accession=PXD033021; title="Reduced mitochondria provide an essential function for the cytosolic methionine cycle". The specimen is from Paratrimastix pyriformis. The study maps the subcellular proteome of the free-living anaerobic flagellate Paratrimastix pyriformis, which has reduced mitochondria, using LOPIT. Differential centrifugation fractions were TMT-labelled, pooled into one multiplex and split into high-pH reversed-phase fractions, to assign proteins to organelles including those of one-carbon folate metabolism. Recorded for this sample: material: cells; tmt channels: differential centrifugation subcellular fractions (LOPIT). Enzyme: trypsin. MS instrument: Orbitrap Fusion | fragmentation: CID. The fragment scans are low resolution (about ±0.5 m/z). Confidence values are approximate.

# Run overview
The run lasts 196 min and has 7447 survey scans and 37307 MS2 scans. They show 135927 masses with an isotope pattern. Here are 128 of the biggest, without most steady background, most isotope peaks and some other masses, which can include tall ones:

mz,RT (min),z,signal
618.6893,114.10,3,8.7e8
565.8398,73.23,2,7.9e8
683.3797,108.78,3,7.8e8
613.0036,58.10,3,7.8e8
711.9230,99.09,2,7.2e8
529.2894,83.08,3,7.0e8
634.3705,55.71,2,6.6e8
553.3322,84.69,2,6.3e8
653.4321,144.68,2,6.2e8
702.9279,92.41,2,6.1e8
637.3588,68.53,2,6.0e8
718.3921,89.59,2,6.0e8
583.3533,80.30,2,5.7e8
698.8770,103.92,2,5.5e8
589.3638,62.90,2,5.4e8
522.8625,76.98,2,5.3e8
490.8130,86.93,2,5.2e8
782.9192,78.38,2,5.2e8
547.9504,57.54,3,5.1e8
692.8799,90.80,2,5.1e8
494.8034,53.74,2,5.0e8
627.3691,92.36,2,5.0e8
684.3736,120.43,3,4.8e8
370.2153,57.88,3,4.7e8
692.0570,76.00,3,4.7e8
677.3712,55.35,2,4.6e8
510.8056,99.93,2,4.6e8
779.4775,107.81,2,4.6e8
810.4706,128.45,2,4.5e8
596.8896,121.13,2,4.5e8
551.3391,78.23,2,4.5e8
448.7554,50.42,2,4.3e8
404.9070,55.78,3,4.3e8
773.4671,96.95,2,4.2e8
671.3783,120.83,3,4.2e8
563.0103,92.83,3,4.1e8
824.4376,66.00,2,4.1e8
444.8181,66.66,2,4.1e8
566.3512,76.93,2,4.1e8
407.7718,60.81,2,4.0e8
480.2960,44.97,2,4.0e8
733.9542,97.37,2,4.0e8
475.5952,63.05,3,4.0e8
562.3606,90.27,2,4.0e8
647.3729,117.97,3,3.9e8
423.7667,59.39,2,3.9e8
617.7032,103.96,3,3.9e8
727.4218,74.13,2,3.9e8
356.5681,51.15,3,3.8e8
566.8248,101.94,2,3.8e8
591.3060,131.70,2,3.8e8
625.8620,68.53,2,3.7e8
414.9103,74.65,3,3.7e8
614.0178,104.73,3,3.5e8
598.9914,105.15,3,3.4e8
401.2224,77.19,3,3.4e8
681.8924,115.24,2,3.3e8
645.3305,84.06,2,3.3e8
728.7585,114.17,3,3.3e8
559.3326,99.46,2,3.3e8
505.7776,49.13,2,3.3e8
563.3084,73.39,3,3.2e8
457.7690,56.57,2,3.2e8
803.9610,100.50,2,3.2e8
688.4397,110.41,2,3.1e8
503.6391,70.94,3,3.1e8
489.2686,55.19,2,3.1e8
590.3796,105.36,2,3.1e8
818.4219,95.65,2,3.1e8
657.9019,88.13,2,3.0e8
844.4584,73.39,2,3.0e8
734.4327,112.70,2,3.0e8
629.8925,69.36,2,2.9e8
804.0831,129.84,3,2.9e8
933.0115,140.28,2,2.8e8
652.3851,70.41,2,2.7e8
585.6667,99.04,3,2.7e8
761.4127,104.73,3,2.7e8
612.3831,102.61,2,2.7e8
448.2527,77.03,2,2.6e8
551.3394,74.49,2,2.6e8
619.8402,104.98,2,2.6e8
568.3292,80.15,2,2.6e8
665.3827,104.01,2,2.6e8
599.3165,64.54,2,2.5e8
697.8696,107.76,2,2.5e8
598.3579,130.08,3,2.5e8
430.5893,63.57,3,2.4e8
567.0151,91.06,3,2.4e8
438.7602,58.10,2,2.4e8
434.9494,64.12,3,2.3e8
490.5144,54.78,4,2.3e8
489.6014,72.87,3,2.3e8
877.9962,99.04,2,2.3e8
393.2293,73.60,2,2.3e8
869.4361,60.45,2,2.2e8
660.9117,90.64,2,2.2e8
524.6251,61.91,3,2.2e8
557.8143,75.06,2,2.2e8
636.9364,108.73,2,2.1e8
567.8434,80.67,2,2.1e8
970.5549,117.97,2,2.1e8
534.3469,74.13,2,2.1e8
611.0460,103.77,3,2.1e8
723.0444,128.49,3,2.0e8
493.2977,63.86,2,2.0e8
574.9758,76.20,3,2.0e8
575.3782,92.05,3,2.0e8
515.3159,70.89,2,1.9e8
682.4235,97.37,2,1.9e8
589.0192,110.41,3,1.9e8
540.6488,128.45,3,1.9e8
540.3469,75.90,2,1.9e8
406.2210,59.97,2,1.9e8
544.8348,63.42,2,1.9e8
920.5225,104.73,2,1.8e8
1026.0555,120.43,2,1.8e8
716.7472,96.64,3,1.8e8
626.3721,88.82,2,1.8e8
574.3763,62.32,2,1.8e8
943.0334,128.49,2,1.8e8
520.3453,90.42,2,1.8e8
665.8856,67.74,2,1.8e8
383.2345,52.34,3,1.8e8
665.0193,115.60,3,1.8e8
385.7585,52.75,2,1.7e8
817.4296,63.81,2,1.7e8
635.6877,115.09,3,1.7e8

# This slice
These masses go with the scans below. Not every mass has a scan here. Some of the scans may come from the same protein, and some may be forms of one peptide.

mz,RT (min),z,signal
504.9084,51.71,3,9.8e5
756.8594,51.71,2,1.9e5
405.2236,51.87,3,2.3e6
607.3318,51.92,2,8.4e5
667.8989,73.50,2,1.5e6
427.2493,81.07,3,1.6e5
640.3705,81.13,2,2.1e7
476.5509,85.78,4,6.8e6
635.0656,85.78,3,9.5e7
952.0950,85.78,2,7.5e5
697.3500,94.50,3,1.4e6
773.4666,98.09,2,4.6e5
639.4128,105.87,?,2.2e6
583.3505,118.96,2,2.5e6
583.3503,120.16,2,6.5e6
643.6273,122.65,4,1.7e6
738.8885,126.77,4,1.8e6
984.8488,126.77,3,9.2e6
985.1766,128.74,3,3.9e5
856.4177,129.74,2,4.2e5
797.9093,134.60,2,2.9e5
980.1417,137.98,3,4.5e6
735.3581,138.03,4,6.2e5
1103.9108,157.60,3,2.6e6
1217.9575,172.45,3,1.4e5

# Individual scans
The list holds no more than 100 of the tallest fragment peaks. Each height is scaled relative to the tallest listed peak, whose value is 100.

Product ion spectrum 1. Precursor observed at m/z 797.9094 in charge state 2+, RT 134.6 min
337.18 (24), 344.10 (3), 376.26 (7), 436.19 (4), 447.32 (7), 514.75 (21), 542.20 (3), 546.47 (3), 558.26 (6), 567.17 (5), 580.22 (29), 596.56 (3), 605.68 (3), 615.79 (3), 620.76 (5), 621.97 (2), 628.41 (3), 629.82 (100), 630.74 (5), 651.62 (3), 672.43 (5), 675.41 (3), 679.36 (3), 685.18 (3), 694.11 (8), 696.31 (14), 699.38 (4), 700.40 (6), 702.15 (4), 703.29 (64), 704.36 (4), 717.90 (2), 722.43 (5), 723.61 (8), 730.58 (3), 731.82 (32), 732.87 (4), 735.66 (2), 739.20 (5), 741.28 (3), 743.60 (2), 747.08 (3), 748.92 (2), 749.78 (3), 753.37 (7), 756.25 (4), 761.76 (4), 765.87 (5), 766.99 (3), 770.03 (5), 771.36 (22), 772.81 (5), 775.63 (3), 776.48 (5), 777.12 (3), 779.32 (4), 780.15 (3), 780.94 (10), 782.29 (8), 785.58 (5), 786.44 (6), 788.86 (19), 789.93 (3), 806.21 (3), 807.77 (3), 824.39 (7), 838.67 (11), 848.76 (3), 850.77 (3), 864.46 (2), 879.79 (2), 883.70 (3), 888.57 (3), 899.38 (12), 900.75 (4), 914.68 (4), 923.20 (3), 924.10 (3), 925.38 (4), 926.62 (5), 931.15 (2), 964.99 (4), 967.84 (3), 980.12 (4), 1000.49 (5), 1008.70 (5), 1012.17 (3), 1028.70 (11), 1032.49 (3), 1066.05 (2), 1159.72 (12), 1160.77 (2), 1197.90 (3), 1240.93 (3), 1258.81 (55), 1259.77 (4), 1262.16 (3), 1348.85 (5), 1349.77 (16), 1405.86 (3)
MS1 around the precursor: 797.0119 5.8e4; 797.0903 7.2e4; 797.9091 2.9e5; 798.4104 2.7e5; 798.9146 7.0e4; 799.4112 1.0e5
Call: (tmt)-GTAVNVQEMVFGN, probability 0.99
From: a variant or close relative of Pyruvate, phosphate dikinase (PPDK, A0SNX6)
Fragment ions: y3 (337.18) | y4 (436.19) | y5 (567.17) | y6 (696.31) | y7 (824.39) | b4 (558.26) | b5 (672.43) | b6 (771.36) | b7 (899.38) | b8 (1028.70) | b9 (1159.72) | b10 (1258.81) | b11 (1405.86) | precursor-H2O^2+ (788.86) | b9 isotope (1160.77) | b10 isotope (1259.77)

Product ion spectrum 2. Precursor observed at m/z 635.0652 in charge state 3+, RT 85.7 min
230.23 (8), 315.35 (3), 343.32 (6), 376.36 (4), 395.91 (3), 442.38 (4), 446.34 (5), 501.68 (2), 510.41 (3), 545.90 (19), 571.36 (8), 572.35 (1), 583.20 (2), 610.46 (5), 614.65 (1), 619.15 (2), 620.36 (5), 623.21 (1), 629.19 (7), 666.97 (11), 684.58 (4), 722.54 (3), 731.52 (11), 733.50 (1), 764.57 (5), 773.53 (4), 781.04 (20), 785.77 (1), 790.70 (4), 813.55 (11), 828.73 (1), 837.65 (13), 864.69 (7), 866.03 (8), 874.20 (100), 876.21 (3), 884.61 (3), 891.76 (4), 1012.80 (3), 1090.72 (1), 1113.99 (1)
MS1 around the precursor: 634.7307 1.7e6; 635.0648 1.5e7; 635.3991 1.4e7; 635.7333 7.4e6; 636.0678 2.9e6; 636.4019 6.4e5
Call: (tmt)-LVELEAQTGK(tmt)K(tmt), probability 0.99
From: Pyruvate, phosphate dikinase (PPDK, A0SNX6)
Fragment ions: y1 (376.36) | y3 (790.70) | y3^2+ (395.91) | y4 (891.76) | y4^2+ (446.34) | y5^2+ (510.41) | y6 (1090.72) | y6^2+ (545.90) | y7^2+ (610.46) | y8^2+ (666.97) | y9^2+ (731.52) | y10^2+ (781.04) | b1 (343.32) | b2 (442.38) | b3 (571.36) | b4 (684.58) | b5 (813.55) | b6 (884.61) | b7 (1012.80) | b10^2+ (764.57) | y3-NH3 (773.53) | y9-H2O^2+ (722.54) | a1 (315.35) | precursor-H2O^3+ (629.19) | b3 isotope (572.35)

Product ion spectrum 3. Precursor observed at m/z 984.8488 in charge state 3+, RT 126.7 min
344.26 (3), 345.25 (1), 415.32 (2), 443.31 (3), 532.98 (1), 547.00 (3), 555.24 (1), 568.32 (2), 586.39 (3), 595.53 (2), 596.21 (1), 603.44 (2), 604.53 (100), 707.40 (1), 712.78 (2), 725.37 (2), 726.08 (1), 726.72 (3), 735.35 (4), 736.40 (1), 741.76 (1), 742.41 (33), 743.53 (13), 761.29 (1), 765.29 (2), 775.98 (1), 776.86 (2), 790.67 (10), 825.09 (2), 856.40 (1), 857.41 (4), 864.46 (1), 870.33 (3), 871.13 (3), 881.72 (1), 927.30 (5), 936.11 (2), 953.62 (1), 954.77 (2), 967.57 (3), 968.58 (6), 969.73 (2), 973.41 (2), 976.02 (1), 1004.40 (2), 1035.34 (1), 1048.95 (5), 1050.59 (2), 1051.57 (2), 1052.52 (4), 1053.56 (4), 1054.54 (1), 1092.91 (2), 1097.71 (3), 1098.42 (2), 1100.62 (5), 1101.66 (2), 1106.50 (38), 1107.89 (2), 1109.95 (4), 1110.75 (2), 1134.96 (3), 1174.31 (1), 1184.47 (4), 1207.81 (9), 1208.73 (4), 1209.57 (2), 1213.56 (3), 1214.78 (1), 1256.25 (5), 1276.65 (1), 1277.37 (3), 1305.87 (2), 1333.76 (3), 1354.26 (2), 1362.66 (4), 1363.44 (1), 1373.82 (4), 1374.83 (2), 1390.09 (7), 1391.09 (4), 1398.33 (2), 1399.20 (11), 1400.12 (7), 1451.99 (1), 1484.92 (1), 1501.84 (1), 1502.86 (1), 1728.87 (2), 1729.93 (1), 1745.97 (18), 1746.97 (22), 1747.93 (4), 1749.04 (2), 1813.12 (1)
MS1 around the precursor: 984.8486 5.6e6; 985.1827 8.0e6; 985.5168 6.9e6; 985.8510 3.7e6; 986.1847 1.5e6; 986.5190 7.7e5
Call: (tmt)-NVYEK(tmt)DPFQC(cam)LDQDGVGQLIR, probability 0.99
From: a variant or close relative of Pyruvate, phosphate dikinase (PPDK, A0SNX6)
Fragment ions: y5 (586.39) | y7 (742.41) | y8 (857.41) | y10 (1100.62) | y11 (1213.56) | y12 (1373.82) | y15 (1745.97) | y17^2+ (1109.95) | b1 (344.26) | b2 (443.31) | b4 (735.35) | b5^2+ (547.00) | b6 (1207.81) | b6^2+ (604.53) | b8^2+ (726.72) | b9^2+ (790.67) | b11^2+ (927.30) | b14^2+ (1106.50) | b16^2+ (1184.47) | b20^2+ (1390.09) | y5-H2O (568.32) | y9-H2O (967.57) | y9-NH3 (968.58) | a2 (415.32) | b4 isotope (736.40) | y7 isotope (743.53) | y9-NH3 isotope (969.73) | y10 isotope (1101.66) | b6 isotope (1208.73) | y12 isotope (1374.83) | y15 isotope (1746.97)

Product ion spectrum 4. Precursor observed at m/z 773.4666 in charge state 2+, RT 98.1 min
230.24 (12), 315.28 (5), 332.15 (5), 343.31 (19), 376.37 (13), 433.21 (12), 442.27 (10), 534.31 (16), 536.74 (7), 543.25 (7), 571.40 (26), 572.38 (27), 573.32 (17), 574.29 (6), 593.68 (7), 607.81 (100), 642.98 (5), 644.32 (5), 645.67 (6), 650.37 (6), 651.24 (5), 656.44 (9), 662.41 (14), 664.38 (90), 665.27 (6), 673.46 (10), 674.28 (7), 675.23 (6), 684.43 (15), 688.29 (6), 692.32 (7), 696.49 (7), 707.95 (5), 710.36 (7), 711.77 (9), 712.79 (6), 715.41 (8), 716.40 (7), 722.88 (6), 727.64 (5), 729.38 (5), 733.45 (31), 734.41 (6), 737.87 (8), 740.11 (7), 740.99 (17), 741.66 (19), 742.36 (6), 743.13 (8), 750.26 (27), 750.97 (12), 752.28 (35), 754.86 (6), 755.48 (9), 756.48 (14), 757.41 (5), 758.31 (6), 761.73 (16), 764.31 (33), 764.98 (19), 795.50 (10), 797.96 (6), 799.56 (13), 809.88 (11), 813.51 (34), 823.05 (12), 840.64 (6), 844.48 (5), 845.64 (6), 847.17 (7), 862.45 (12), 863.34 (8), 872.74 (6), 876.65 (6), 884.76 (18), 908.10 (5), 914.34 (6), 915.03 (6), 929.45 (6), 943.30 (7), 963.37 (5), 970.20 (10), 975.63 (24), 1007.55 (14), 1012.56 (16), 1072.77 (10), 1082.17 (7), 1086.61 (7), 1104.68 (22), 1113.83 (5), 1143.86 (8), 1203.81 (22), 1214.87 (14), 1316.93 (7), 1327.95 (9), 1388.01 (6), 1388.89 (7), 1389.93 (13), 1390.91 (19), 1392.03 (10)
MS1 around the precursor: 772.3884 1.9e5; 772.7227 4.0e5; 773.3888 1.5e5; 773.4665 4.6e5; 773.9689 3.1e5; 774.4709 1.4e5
Compared with scan 2, this peptide measures about 357.26 Da lighter. Shared peaks include scan 2's b1, b2, b3, b4, b5, b7 and y1. Shifted by that mass: that scan's y3 to 433.21 (y2 here), y4 to 534.31 (y3 here), y6 to 733.45 (y5 here).
Call: (tmt)-LVELEAQTGK(tmt), probability 0.99
From: Pyruvate, phosphate dikinase (PPDK, A0SNX6)
Fragment ions: y1 (376.37) | y2 (433.21) | y3 (534.31) | y4 (662.41) | y5 (733.45) | y6 (862.45) | y7 (975.63) | y8 (1104.68) | y9 (1203.81) | b1 (343.31) | b2 (442.27) | b3 (571.40) | b4 (684.43) | b5 (813.51) | b7 (1012.56) | y6-H2O (844.48) | y8-H2O (1086.61) | b5-H2O (795.50) | a1 (315.28) | a4 (656.44) | precursor-H2O^2+ (764.31) | y5 isotope (734.41) | y6 isotope (863.34)

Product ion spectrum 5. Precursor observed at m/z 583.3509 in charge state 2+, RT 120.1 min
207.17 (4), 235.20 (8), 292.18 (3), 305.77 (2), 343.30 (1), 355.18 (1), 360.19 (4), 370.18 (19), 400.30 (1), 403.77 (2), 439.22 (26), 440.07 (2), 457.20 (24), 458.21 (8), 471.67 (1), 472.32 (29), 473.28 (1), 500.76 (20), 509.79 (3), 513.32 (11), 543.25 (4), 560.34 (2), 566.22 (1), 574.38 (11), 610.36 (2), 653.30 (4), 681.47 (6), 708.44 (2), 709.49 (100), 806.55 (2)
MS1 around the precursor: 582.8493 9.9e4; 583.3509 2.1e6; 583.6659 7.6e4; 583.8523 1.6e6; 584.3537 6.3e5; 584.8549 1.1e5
Call: (tmt)-LGLPVPHGF, probability 0.50; or (tmt)-IGLPVPHGF, probability 0.50
The I/L forms fit the peaks equally well.
From: Pyruvate, phosphate dikinase (PPDK, A0SNX6)
Fragment ions, taking the likeliest candidate: y3 (360.19) | y4 (457.20) | y6 (653.30) | b2 (400.30) | b3 (513.32) | b4 (610.36) | b5 (709.49) | b6 (806.55) | b7^2+ (472.32) | b8^2+ (500.76) | y4-H2O (439.22) | a5 (681.47) | precursor-H2O^2+ (574.38) | y4-H2O isotope (440.07) | y4 isotope (458.21)

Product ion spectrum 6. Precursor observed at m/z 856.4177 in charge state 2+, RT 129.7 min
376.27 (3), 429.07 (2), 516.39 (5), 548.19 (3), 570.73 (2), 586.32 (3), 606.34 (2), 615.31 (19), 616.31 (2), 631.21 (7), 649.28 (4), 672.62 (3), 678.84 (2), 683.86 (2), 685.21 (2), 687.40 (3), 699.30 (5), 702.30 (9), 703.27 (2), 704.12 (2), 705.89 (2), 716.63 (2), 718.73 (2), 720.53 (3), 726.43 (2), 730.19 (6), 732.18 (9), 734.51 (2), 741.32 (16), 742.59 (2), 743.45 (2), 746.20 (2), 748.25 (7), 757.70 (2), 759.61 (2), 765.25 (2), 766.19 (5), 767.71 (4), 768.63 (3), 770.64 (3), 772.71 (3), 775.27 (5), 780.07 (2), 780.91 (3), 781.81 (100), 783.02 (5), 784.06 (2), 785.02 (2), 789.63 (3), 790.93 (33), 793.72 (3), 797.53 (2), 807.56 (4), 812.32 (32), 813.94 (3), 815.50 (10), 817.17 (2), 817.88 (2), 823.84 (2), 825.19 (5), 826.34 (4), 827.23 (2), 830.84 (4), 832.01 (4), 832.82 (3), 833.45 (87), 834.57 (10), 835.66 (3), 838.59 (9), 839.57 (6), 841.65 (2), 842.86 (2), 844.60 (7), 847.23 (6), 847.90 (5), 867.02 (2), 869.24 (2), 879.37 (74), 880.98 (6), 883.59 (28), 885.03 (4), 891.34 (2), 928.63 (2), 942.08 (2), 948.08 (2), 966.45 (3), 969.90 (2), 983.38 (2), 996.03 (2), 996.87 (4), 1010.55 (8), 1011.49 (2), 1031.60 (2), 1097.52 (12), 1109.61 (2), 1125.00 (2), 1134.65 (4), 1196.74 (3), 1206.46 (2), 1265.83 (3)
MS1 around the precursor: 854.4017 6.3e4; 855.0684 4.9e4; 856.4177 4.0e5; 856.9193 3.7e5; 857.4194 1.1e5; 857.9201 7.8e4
Call: (tmt)-SGAAVSMPGM(ox)MDTVL, probability 0.65; or (tmt)-SGAAVSMPGMM(ox)DTVL, probability 0.15
The fragments leave the site open.
From: Pyruvate, phosphate dikinase (PPDK, A0SNX6), if the peptide is right
Fragment ions, taking the likeliest candidate: y8 (879.37) | y9 (1010.55) | y10 (1097.52) | b4 (516.39) | b5 (615.31) | b6 (702.30) | b7 (833.45) | b10 (1134.65) | b7-H2O (815.50) | b5 isotope (616.31) | b6 isotope (703.27) | b7 isotope (834.57) | y9 isotope (1011.49)

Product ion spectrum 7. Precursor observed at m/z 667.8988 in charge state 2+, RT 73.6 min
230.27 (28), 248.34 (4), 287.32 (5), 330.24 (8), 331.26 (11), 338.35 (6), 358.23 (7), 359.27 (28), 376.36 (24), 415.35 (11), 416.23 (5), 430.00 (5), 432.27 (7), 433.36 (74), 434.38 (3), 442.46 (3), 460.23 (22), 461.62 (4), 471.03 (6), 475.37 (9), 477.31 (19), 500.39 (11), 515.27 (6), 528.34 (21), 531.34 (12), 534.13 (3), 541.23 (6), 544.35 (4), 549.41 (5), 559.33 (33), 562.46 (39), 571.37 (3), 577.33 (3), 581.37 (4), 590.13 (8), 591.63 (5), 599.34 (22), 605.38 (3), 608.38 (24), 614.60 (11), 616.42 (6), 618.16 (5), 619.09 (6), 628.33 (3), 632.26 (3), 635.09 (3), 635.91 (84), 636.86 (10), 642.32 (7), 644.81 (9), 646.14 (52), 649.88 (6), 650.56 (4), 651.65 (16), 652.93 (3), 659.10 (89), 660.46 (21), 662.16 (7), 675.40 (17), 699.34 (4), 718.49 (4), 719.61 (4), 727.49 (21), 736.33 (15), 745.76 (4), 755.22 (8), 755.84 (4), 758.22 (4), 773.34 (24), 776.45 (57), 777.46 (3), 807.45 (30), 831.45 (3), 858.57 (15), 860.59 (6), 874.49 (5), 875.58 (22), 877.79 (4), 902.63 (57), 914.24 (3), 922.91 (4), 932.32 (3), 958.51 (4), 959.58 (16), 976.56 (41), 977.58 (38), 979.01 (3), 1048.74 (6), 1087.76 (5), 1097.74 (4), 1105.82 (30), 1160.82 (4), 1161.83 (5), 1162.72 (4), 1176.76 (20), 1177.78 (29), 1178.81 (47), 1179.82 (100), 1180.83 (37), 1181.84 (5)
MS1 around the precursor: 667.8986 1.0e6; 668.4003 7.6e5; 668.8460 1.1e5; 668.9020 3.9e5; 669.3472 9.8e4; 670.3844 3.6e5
Call: (tmt)-GAGLAQMTK(tmt), probability 0.99
From: Pyruvate, phosphate dikinase (PPDK, A0SNX6)
Fragment ions: y1 (376.36) | y2 (477.31) | y3 (608.38) | y4 (736.33) | y5 (807.45) | y7 (977.58) | b1 (287.32) | b3 (415.35) | b4 (528.34) | b5 (599.34) | b6 (727.49) | b7 (858.57) | y1-NH3 (359.27) | y2-NH3 (460.23) | y4-H2O (718.49) | b5-H2O (581.37) | a2 (330.24) | a4 (500.39) | a5 (571.37) | b8 or y7-H2O (959.58) | precursor-H2O^2+ (659.10)

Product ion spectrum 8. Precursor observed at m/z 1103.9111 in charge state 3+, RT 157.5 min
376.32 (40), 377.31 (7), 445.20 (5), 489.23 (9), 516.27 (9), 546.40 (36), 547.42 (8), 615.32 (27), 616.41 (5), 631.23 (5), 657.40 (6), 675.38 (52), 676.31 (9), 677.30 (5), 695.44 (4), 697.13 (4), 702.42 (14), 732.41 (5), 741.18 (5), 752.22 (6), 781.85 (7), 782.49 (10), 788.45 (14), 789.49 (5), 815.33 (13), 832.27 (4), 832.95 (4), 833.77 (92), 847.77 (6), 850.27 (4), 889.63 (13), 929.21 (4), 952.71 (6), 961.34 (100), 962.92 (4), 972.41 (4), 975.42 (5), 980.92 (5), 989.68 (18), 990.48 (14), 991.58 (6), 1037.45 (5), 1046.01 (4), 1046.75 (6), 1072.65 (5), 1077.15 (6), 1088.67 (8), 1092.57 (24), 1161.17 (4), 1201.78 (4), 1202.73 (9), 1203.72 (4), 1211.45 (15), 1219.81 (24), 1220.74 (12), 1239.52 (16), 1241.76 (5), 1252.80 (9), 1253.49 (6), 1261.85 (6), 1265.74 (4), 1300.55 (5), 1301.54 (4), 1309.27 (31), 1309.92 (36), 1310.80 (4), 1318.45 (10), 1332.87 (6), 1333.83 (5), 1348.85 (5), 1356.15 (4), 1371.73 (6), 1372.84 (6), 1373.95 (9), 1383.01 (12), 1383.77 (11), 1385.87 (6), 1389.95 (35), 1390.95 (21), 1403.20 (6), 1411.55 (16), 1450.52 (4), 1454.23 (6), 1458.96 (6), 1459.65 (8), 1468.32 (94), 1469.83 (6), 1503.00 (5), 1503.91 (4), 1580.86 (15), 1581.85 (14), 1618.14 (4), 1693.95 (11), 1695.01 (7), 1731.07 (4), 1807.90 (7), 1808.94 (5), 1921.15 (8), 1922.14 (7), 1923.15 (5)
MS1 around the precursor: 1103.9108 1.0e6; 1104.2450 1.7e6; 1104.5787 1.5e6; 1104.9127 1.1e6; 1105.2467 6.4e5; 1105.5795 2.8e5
Call: (tmt)-SGAAVSMPGM(ox)MDTVLNLGLNDTTIEGLK(tmt), probability 0.60; or (tmt)-SGAAVSMPGMM(ox)DTVLNLGLNDTTIEGLK(tmt), probability 0.35
The fragments leave the site open.
From: Pyruvate, phosphate dikinase (PPDK, A0SNX6)
Fragment ions, taking the likeliest candidate: y1 (376.32) | y2 (489.23) | y3 (546.40) | y4 (675.38) | y5 (788.45) | y6 (889.63) | y9 (1219.81) | y10 (1332.87) | y11 (1389.95) | y11^2+ (695.44) | y12 (1503.00) | y21^2+ (1239.52) | b3 (445.20) | b4 (516.27) | b5 (615.32) | b6 (702.42) | b11 (1265.74) | b14 (1580.86) | b15 (1693.95) | b16 (1807.90) | b17 (1921.15) | b17^2+ (961.34) | b18^2+ (989.68) | b19^2+ (1046.01) | b22^2+ (1211.45) | b23^2+ (1261.85) | b24^2+ (1318.45) | b25^2+ (1383.01) | b26^2+ (1411.55) | y4-H2O (657.40) | y9-H2O (1201.78) | y11-H2O (1371.73) | y11-NH3 (1372.84) | b7-H2O (815.33) | b23-H2O^2+ (1252.80) | b24-H2O^2+ (1309.27) | b25-H2O^2+ (1373.95) | y18^2+ or y8-NH3 (1088.67) | y1 isotope (377.31) | y3 isotope (547.42) | b5 isotope (616.41) | y4 isotope (676.31) | y5 isotope (789.49) | y9 isotope (1220.74) | y10 isotope (1333.83) | y11 isotope (1390.95) | y12 isotope (1503.91) | b14 isotope (1581.85) | b15 isotope (1695.01) | b16 isotope (1808.94) | b17 isotope (1922.14)

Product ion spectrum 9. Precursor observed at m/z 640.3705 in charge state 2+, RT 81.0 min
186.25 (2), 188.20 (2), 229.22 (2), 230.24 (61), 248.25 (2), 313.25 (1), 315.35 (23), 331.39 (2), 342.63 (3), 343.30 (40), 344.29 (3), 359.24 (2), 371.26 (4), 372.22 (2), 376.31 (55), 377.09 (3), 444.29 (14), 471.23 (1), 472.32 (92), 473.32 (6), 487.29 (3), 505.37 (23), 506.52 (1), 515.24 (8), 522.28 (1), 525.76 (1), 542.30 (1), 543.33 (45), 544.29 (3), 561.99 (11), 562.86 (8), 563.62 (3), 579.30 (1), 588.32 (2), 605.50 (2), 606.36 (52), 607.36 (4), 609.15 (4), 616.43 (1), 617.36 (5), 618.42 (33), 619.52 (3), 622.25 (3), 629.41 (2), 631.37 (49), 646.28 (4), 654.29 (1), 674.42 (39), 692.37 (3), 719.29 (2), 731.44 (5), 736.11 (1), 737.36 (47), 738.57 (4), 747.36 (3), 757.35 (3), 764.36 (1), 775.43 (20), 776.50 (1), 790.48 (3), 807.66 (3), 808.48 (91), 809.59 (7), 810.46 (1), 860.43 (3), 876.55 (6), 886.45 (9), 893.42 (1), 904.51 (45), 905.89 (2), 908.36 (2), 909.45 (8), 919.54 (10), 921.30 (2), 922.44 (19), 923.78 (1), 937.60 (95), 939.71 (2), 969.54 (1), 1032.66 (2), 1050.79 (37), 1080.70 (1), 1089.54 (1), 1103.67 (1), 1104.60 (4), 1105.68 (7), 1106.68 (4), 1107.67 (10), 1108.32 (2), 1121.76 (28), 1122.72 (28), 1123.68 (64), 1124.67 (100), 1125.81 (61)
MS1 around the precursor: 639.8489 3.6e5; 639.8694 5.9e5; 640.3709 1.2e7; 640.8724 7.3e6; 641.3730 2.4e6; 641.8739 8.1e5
Call: (tmt)-LEAMTEK(tmt), probability 0.99
From: a variant or close relative of Pyruvate, phosphate dikinase (PPDK, A0SNX6)
Fragment ions: y1 (376.31) | y2 (505.37) | y3 (606.36) | y4 (737.36) | y5 (808.48) | y6 (937.60) | b1 (343.30) | b2 (472.32) | b3 (543.33) | b4 (674.42) | b5 (775.43) | b6 (904.51) | y2-H2O (487.29) | y5-H2O (790.48) | y6-H2O (919.54) | b5-H2O (757.35) | b6-H2O (886.45) | a1 (315.35) | a2 (444.29) | a6 (876.55) | precursor-H2O^2+ (631.37) | b2 isotope (473.32) | y2 isotope (506.52) | b3 isotope (544.29) | y3 isotope (607.36) | b5 isotope (776.50) | y5 isotope (809.59)

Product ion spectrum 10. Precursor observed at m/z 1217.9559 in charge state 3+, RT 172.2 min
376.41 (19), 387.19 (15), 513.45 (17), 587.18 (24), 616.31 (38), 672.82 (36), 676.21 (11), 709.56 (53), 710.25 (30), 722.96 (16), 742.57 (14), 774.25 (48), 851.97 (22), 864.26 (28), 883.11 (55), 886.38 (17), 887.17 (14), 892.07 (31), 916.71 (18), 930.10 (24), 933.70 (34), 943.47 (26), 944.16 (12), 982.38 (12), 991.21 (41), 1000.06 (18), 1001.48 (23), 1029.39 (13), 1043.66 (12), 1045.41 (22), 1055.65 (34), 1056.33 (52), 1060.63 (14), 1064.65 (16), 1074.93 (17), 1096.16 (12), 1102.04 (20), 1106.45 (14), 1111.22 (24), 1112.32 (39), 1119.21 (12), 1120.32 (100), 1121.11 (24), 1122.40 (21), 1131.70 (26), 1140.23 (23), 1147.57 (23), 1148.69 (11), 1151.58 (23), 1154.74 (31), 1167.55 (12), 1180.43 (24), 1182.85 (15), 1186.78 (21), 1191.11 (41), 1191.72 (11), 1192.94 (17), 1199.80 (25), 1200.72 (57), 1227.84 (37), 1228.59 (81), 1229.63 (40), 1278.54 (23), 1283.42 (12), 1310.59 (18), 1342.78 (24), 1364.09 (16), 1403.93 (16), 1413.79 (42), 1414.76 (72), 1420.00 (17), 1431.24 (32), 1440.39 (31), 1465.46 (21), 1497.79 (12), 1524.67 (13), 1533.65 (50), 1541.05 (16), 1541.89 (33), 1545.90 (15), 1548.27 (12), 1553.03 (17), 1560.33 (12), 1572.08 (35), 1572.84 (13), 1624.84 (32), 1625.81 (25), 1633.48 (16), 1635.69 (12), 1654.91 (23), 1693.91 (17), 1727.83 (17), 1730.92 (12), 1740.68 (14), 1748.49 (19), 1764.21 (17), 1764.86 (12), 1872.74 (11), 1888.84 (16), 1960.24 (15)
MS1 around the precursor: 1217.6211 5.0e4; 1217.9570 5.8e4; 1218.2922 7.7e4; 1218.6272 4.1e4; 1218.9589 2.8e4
Call: (tmt)-LGLPVPHGFTITTEAC(cam)GEQWPEDLWAEVLR isolated at M+1, probability 0.98
From: a variant or close relative of Pyruvate, phosphate dikinase (PPDK, A0SNX6)
Fragment ions: y5 (587.18) | y7 (886.38) | y8 (1001.48) | y10 (1227.84) | y11 (1413.79) | y12 (1541.89) | y14 (1727.83) | y29^2+ (1654.91) | b3 (513.45) | b5 (709.56) | b9 (1147.57) | b15 (1764.21) | b17^2+ (991.21) | b18^2+ (1055.65) | b13-H2O (1545.90) | y3 or y6^2+ (387.19) | b9 isotope (1148.69)

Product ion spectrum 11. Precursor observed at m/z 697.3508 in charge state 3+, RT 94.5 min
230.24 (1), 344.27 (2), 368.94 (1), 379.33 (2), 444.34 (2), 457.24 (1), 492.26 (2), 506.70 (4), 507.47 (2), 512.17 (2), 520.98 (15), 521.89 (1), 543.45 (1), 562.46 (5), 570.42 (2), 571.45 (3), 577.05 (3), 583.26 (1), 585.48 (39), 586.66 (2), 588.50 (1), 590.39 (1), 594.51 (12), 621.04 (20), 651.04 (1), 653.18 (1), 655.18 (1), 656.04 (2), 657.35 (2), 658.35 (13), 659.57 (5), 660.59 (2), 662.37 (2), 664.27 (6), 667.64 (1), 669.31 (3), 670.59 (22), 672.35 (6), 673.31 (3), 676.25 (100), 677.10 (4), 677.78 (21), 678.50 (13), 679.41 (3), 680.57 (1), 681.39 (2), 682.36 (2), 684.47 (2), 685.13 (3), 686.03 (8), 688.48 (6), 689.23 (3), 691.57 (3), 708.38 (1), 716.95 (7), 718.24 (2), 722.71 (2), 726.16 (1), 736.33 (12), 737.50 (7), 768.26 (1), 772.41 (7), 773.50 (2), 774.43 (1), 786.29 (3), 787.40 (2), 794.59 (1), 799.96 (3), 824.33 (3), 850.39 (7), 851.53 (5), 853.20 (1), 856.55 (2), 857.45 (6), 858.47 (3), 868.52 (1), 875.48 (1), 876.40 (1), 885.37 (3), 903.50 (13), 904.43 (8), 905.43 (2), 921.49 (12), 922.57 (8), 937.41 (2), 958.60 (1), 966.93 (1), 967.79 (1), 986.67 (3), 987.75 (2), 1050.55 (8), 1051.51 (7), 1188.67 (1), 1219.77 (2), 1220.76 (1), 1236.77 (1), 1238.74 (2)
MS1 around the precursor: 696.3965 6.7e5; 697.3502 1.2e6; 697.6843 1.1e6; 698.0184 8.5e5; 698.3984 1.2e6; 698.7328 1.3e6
Call: (tmt)-TLVDNMHEANPM(ox)LGFR, probability 0.99
From: a variant or close relative of Pyruvate, phosphate dikinase (PPDK, A0SNX6)
Fragment ions: y6 (736.33) | y7 (850.39) | y8 (921.49) | y9 (1050.55) | y10^2+ (594.51) | y12^2+ (716.95) | b4 (658.35) | b5 (772.41) | b6 (903.50) | b7^2+ (520.98) | b8^2+ (585.48) | b9^2+ (621.04) | b10^2+ (677.78) | b12^2+ (799.96) | y6 isotope (737.50) | b5 isotope (773.50) | y8 isotope (922.57) | y9 isotope (1051.51)

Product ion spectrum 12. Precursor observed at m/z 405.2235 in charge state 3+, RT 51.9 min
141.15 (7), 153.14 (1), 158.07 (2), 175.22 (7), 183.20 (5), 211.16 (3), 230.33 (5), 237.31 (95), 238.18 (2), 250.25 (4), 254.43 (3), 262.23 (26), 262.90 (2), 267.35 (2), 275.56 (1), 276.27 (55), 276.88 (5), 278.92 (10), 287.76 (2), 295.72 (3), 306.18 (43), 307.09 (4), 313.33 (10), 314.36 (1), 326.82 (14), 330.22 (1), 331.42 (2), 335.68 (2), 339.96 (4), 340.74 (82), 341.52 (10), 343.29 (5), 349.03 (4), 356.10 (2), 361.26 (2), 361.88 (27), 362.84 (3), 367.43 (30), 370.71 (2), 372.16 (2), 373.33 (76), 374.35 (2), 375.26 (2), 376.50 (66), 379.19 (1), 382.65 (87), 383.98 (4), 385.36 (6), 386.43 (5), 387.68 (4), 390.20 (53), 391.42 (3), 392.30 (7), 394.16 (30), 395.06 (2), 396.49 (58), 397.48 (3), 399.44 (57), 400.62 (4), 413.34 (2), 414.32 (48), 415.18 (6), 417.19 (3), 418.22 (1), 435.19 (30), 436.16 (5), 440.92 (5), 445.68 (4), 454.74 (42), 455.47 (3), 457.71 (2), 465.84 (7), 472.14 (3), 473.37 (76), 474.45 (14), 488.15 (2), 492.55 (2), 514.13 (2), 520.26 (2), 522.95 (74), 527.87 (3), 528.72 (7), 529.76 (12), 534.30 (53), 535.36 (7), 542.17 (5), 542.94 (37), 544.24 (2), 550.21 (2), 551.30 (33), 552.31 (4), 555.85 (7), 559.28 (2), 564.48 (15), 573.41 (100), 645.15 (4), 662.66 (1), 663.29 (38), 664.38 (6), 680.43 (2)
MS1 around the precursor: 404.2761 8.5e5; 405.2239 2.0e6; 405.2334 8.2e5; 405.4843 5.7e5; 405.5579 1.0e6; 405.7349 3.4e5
Call: (tmt)-LAHEVEMR, probability 0.99
From: a variant or close relative of Pyruvate, phosphate dikinase (PPDK, A0SNX6)
Fragment ions: y1 (175.22) | y2 (306.18) | y3 (435.19) | y4 (534.30) | y5 (663.29) | b1 (343.29) | b2 (414.32) | b3 (551.30) | b3^2+ (276.27) | b4^2+ (340.74) | b5^2+ (390.20) | b6^2+ (454.74) | y3-H2O (417.19) | precursor-H2O^3+ (399.44) | b2 isotope (415.18) | y4 isotope (535.36) | b3 isotope (552.31) | y5 isotope (664.38)

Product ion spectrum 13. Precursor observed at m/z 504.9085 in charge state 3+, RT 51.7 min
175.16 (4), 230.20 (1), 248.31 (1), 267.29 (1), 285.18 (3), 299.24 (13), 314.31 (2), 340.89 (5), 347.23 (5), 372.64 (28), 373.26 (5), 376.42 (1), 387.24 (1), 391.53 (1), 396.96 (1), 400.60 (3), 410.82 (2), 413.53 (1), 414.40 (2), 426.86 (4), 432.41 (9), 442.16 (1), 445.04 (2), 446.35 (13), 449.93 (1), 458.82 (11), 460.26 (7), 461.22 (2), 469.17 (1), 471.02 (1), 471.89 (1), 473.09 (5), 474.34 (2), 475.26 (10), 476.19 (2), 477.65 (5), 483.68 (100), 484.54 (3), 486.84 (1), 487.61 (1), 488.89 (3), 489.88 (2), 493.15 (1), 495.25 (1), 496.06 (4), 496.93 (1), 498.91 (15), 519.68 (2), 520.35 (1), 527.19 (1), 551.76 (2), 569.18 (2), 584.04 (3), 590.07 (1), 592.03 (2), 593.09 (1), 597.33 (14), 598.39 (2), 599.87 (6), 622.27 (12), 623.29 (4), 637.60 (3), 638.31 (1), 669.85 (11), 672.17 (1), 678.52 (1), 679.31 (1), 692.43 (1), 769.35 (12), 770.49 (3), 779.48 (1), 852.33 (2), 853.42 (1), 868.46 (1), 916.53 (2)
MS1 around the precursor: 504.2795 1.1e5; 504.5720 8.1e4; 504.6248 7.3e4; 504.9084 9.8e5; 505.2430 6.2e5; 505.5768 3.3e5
Call: (tmt)-TEHM(ox)FFQGDR, probability 0.99
From: a variant or close relative of Pyruvate, phosphate dikinase (PPDK, A0SNX6)
Fragment ions: y1 (175.16) | y3 (347.23) | y4 (475.26) | y5 (622.27) | y6 (769.35) | y7 (916.53) | y7^2+ (458.82) | y9^2+ (592.03) | b2 (460.26) | b3 (597.33) | b3^2+ (299.24) | b4^2+ (372.64) | b5^2+ (446.35) | b9^2+ (669.85) | a2 (432.41) | precursor-H2O^3+ (498.91) | b2 isotope (461.22) | y4 isotope (476.19) | b3 isotope (598.39) | y5 isotope (623.29) | y6 isotope (770.49)

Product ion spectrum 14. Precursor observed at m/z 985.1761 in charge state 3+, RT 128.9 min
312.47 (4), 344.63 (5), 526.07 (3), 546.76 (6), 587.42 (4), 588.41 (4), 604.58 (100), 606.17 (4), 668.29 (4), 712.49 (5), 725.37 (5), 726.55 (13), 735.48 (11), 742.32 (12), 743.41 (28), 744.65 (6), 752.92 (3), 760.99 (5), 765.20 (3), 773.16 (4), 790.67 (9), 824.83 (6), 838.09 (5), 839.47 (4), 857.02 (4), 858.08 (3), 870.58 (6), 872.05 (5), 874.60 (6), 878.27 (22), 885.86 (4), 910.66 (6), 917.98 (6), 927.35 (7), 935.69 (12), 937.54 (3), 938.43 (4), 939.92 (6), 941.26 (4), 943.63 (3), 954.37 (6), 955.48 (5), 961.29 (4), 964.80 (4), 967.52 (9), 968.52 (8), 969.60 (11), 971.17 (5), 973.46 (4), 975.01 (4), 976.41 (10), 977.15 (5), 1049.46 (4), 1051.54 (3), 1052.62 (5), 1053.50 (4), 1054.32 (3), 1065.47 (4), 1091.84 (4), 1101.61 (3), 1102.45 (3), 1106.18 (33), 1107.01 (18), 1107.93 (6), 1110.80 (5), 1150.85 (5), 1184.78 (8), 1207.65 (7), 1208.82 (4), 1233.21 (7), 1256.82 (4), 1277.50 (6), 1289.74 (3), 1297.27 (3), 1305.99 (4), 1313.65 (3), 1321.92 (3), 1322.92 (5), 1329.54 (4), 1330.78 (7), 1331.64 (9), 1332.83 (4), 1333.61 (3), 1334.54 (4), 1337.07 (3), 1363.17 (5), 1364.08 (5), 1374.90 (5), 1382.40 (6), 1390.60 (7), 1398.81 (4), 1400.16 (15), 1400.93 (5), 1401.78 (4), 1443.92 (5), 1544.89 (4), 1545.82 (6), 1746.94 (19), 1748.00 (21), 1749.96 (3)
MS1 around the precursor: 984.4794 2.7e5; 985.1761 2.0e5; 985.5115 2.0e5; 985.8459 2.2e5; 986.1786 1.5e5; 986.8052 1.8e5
Against scan 3, this peptide measures about 0.98 Da heavier. Recurring here: scan 3's b4, b6, b6^2+, b9^2+ and b14^2+.
Call: (tmt)-NVYEK(tmt)DPFQC(cam)LDQDGVGQ(deam)LIR, probability 0.80; or (tmt)-NVYEK(tmt)DPFQC(cam)LDQ(deam)DGVGQLIR, probability 0.10
The fragments leave the site open.
From: a variant or close relative of Pyruvate, phosphate dikinase (PPDK, A0SNX6)
Fragment ions, taking the likeliest candidate: y5 (587.42) | y7 (743.41) | y10 (1101.61) | y15 (1746.94) | b4 (735.48) | b6 (1207.65) | b6^2+ (604.58) | b9^2+ (790.67) | b10^2+ (870.58) | b14^2+ (1106.18) | y9-NH3 (969.60) | b12-NH3^2+ (976.41) | b8^2+ or y7-NH3 (726.55) | b6 isotope (1208.82) | y15 isotope (1748.00)

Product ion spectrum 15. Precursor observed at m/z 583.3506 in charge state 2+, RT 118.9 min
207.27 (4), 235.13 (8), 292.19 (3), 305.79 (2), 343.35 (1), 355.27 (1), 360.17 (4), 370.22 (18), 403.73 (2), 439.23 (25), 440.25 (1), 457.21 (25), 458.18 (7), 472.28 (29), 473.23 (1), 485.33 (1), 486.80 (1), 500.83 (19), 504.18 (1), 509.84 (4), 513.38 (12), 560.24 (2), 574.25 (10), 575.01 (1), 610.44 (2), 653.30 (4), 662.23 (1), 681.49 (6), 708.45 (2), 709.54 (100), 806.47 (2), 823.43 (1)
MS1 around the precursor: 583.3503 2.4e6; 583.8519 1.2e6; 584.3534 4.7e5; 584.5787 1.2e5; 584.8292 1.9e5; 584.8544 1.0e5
Call: (tmt)-LGLPVPHGF, probability 0.50; or (tmt)-IGLPVPHGF, probability 0.50
The I/L forms fit the peaks equally well.
From: Pyruvate, phosphate dikinase (PPDK, A0SNX6)
Fragment ions, taking the likeliest candidate: y3 (360.17) | y4 (457.21) | y6 (653.30) | b3 (513.38) | b4 (610.44) | b5 (709.54) | b6 (806.47) | b7^2+ (472.28) | b8^2+ (500.83) | y4-H2O (439.23) | a5 (681.49) | precursor-H2O^2+ (574.25) | y4-H2O isotope (440.25) | y4 isotope (458.18)

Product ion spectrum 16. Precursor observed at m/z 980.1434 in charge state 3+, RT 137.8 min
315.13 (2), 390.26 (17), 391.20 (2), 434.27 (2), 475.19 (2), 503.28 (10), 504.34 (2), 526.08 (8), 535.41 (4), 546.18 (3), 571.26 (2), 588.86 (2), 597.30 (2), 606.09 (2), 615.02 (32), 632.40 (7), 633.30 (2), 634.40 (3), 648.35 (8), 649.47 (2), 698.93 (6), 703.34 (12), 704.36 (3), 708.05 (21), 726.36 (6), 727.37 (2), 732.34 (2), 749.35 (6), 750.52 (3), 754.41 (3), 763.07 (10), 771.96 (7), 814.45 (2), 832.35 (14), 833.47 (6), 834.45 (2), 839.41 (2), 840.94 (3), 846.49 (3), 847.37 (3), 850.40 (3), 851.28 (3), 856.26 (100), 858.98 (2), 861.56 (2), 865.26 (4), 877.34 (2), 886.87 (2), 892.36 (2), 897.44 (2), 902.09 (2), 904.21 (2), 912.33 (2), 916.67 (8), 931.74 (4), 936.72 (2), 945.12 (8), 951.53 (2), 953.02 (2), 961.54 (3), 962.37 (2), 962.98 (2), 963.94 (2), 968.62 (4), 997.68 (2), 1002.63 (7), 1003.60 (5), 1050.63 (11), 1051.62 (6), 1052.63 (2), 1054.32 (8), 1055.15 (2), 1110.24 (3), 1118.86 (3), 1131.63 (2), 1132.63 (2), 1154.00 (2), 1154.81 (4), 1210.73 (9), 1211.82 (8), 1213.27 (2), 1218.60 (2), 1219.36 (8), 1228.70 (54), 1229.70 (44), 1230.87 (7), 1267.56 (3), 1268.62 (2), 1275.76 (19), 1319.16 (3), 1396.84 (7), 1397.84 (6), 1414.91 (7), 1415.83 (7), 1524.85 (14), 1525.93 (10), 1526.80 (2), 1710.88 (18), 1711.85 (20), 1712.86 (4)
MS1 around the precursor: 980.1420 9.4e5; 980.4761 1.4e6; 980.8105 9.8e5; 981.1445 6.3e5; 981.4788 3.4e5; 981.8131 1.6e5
Call: (tmt)-GFTITTEAC(cam)GEQWPEGLEAEISQR, probability 0.99
From: Pyruvate, phosphate dikinase (PPDK, A0SNX6)
Fragment ions: y3 (390.26) | y4 (503.28) | y5 (632.40) | y6 (703.34) | y7 (832.35) | y9 (1002.63) | y11 (1228.70) | y11^2+ (615.02) | y12 (1414.91) | y12^2+ (708.05) | y13^2+ (771.96) | y15^2+ (865.26) | y16^2+ (945.12) | b3 (535.41) | b4 (648.35) | b5 (749.35) | b6 (850.40) | b8 (1050.63) | b8^2+ (526.08) | b9 (1210.73) | b10 (1267.56) | b12 (1524.85) | b13 (1710.88) | b13^2+ (856.26) | b20^2+ (1218.60) | y15-NH3 (1711.85) | b7-H2O (961.54) | b12^2+ or y13-H2O^2+ (763.07) | y3 isotope (391.20) | y4 isotope (504.34) | y5 isotope (633.30) | b4 isotope (649.47) | y6 isotope (704.36) | b5 isotope (750.52) | y7 isotope (833.47) | b7-H2O isotope (962.37) | y9 isotope (1003.60) | b8 isotope (1051.62) | b9 isotope (1211.82) | y11 isotope (1229.70) | b10 isotope (1268.62) | y12 isotope (1415.83) | b12 isotope (1525.93) | y15-NH3 isotope (1712.86)

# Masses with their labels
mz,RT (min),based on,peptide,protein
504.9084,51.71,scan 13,(tmt)-TEHM(ox)FFQGDR,a variant or close relative of PPDK
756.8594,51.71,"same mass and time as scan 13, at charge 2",(tmt)-TEHM(ox)FFQGDR,a variant or close relative of PPDK
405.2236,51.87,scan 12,(tmt)-LAHEVEMR,a variant or close relative of PPDK
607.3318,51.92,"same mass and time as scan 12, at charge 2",(tmt)-LAHEVEMR,a variant or close relative of PPDK
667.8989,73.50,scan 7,(tmt)-GAGLAQMTK(tmt),PPDK
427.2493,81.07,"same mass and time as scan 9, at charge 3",(tmt)-LEAMTEK(tmt),a variant or close relative of PPDK
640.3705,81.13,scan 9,(tmt)-LEAMTEK(tmt),a variant or close relative of PPDK
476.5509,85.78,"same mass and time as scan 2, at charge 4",(tmt)-LVELEAQTGK(tmt)K(tmt),PPDK
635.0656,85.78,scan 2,(tmt)-LVELEAQTGK(tmt)K(tmt),PPDK
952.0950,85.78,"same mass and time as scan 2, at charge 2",(tmt)-LVELEAQTGK(tmt)K(tmt),PPDK
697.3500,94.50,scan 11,(tmt)-TLVDNMHEANPM(ox)LGFR,a variant or close relative of PPDK
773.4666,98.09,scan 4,(tmt)-LVELEAQTGK(tmt),PPDK
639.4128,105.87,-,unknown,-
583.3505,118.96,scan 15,(tmt)-LGLPVPHGF (I or L uncertain),PPDK
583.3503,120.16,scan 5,(tmt)-LGLPVPHGF (I or L uncertain),PPDK
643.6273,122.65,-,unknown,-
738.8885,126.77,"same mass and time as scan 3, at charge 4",(tmt)-NVYEK(tmt)DPFQC(cam)LDQDGVGQLIR,a variant or close relative of PPDK
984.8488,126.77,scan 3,(tmt)-NVYEK(tmt)DPFQC(cam)LDQDGVGQLIR,a variant or close relative of PPDK
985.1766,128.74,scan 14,(tmt)-NVYEK(tmt)DPFQC(cam)LDQDGVGQ(deam)LIR (site uncertain),a variant or close relative of PPDK
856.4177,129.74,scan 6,(tmt)-SGAAVSMPGM(ox)MDTVL (uncertain),"PPDK, if the peptide is right"
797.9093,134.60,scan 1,(tmt)-GTAVNVQEMVFGN,a variant or close relative of PPDK
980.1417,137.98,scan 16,(tmt)-GFTITTEAC(cam)GEQWPEGLEAEISQR,PPDK
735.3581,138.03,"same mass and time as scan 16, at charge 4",(tmt)-GFTITTEAC(cam)GEQWPEGLEAEISQR,PPDK
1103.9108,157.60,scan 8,(tmt)-SGAAVSMPGM(ox)MDTVLNLGLNDTTIEGLK(tmt) (site uncertain),PPDK
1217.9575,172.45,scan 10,(tmt)-LGLPVPHGFTITTEAC(cam)GEQWPEDLWAEVLR isolated at M+1,a variant or close relative of PPDK

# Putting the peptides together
- Scans 1, 2, 3, 4, 5, 7, 8, 9, 10, 11, 12, 13, 14, 15 and 16: 13 peptides of Pyruvate, phosphate dikinase (PPDK, A0SNX6) or of its close relatives. Scan 6 may belong here too.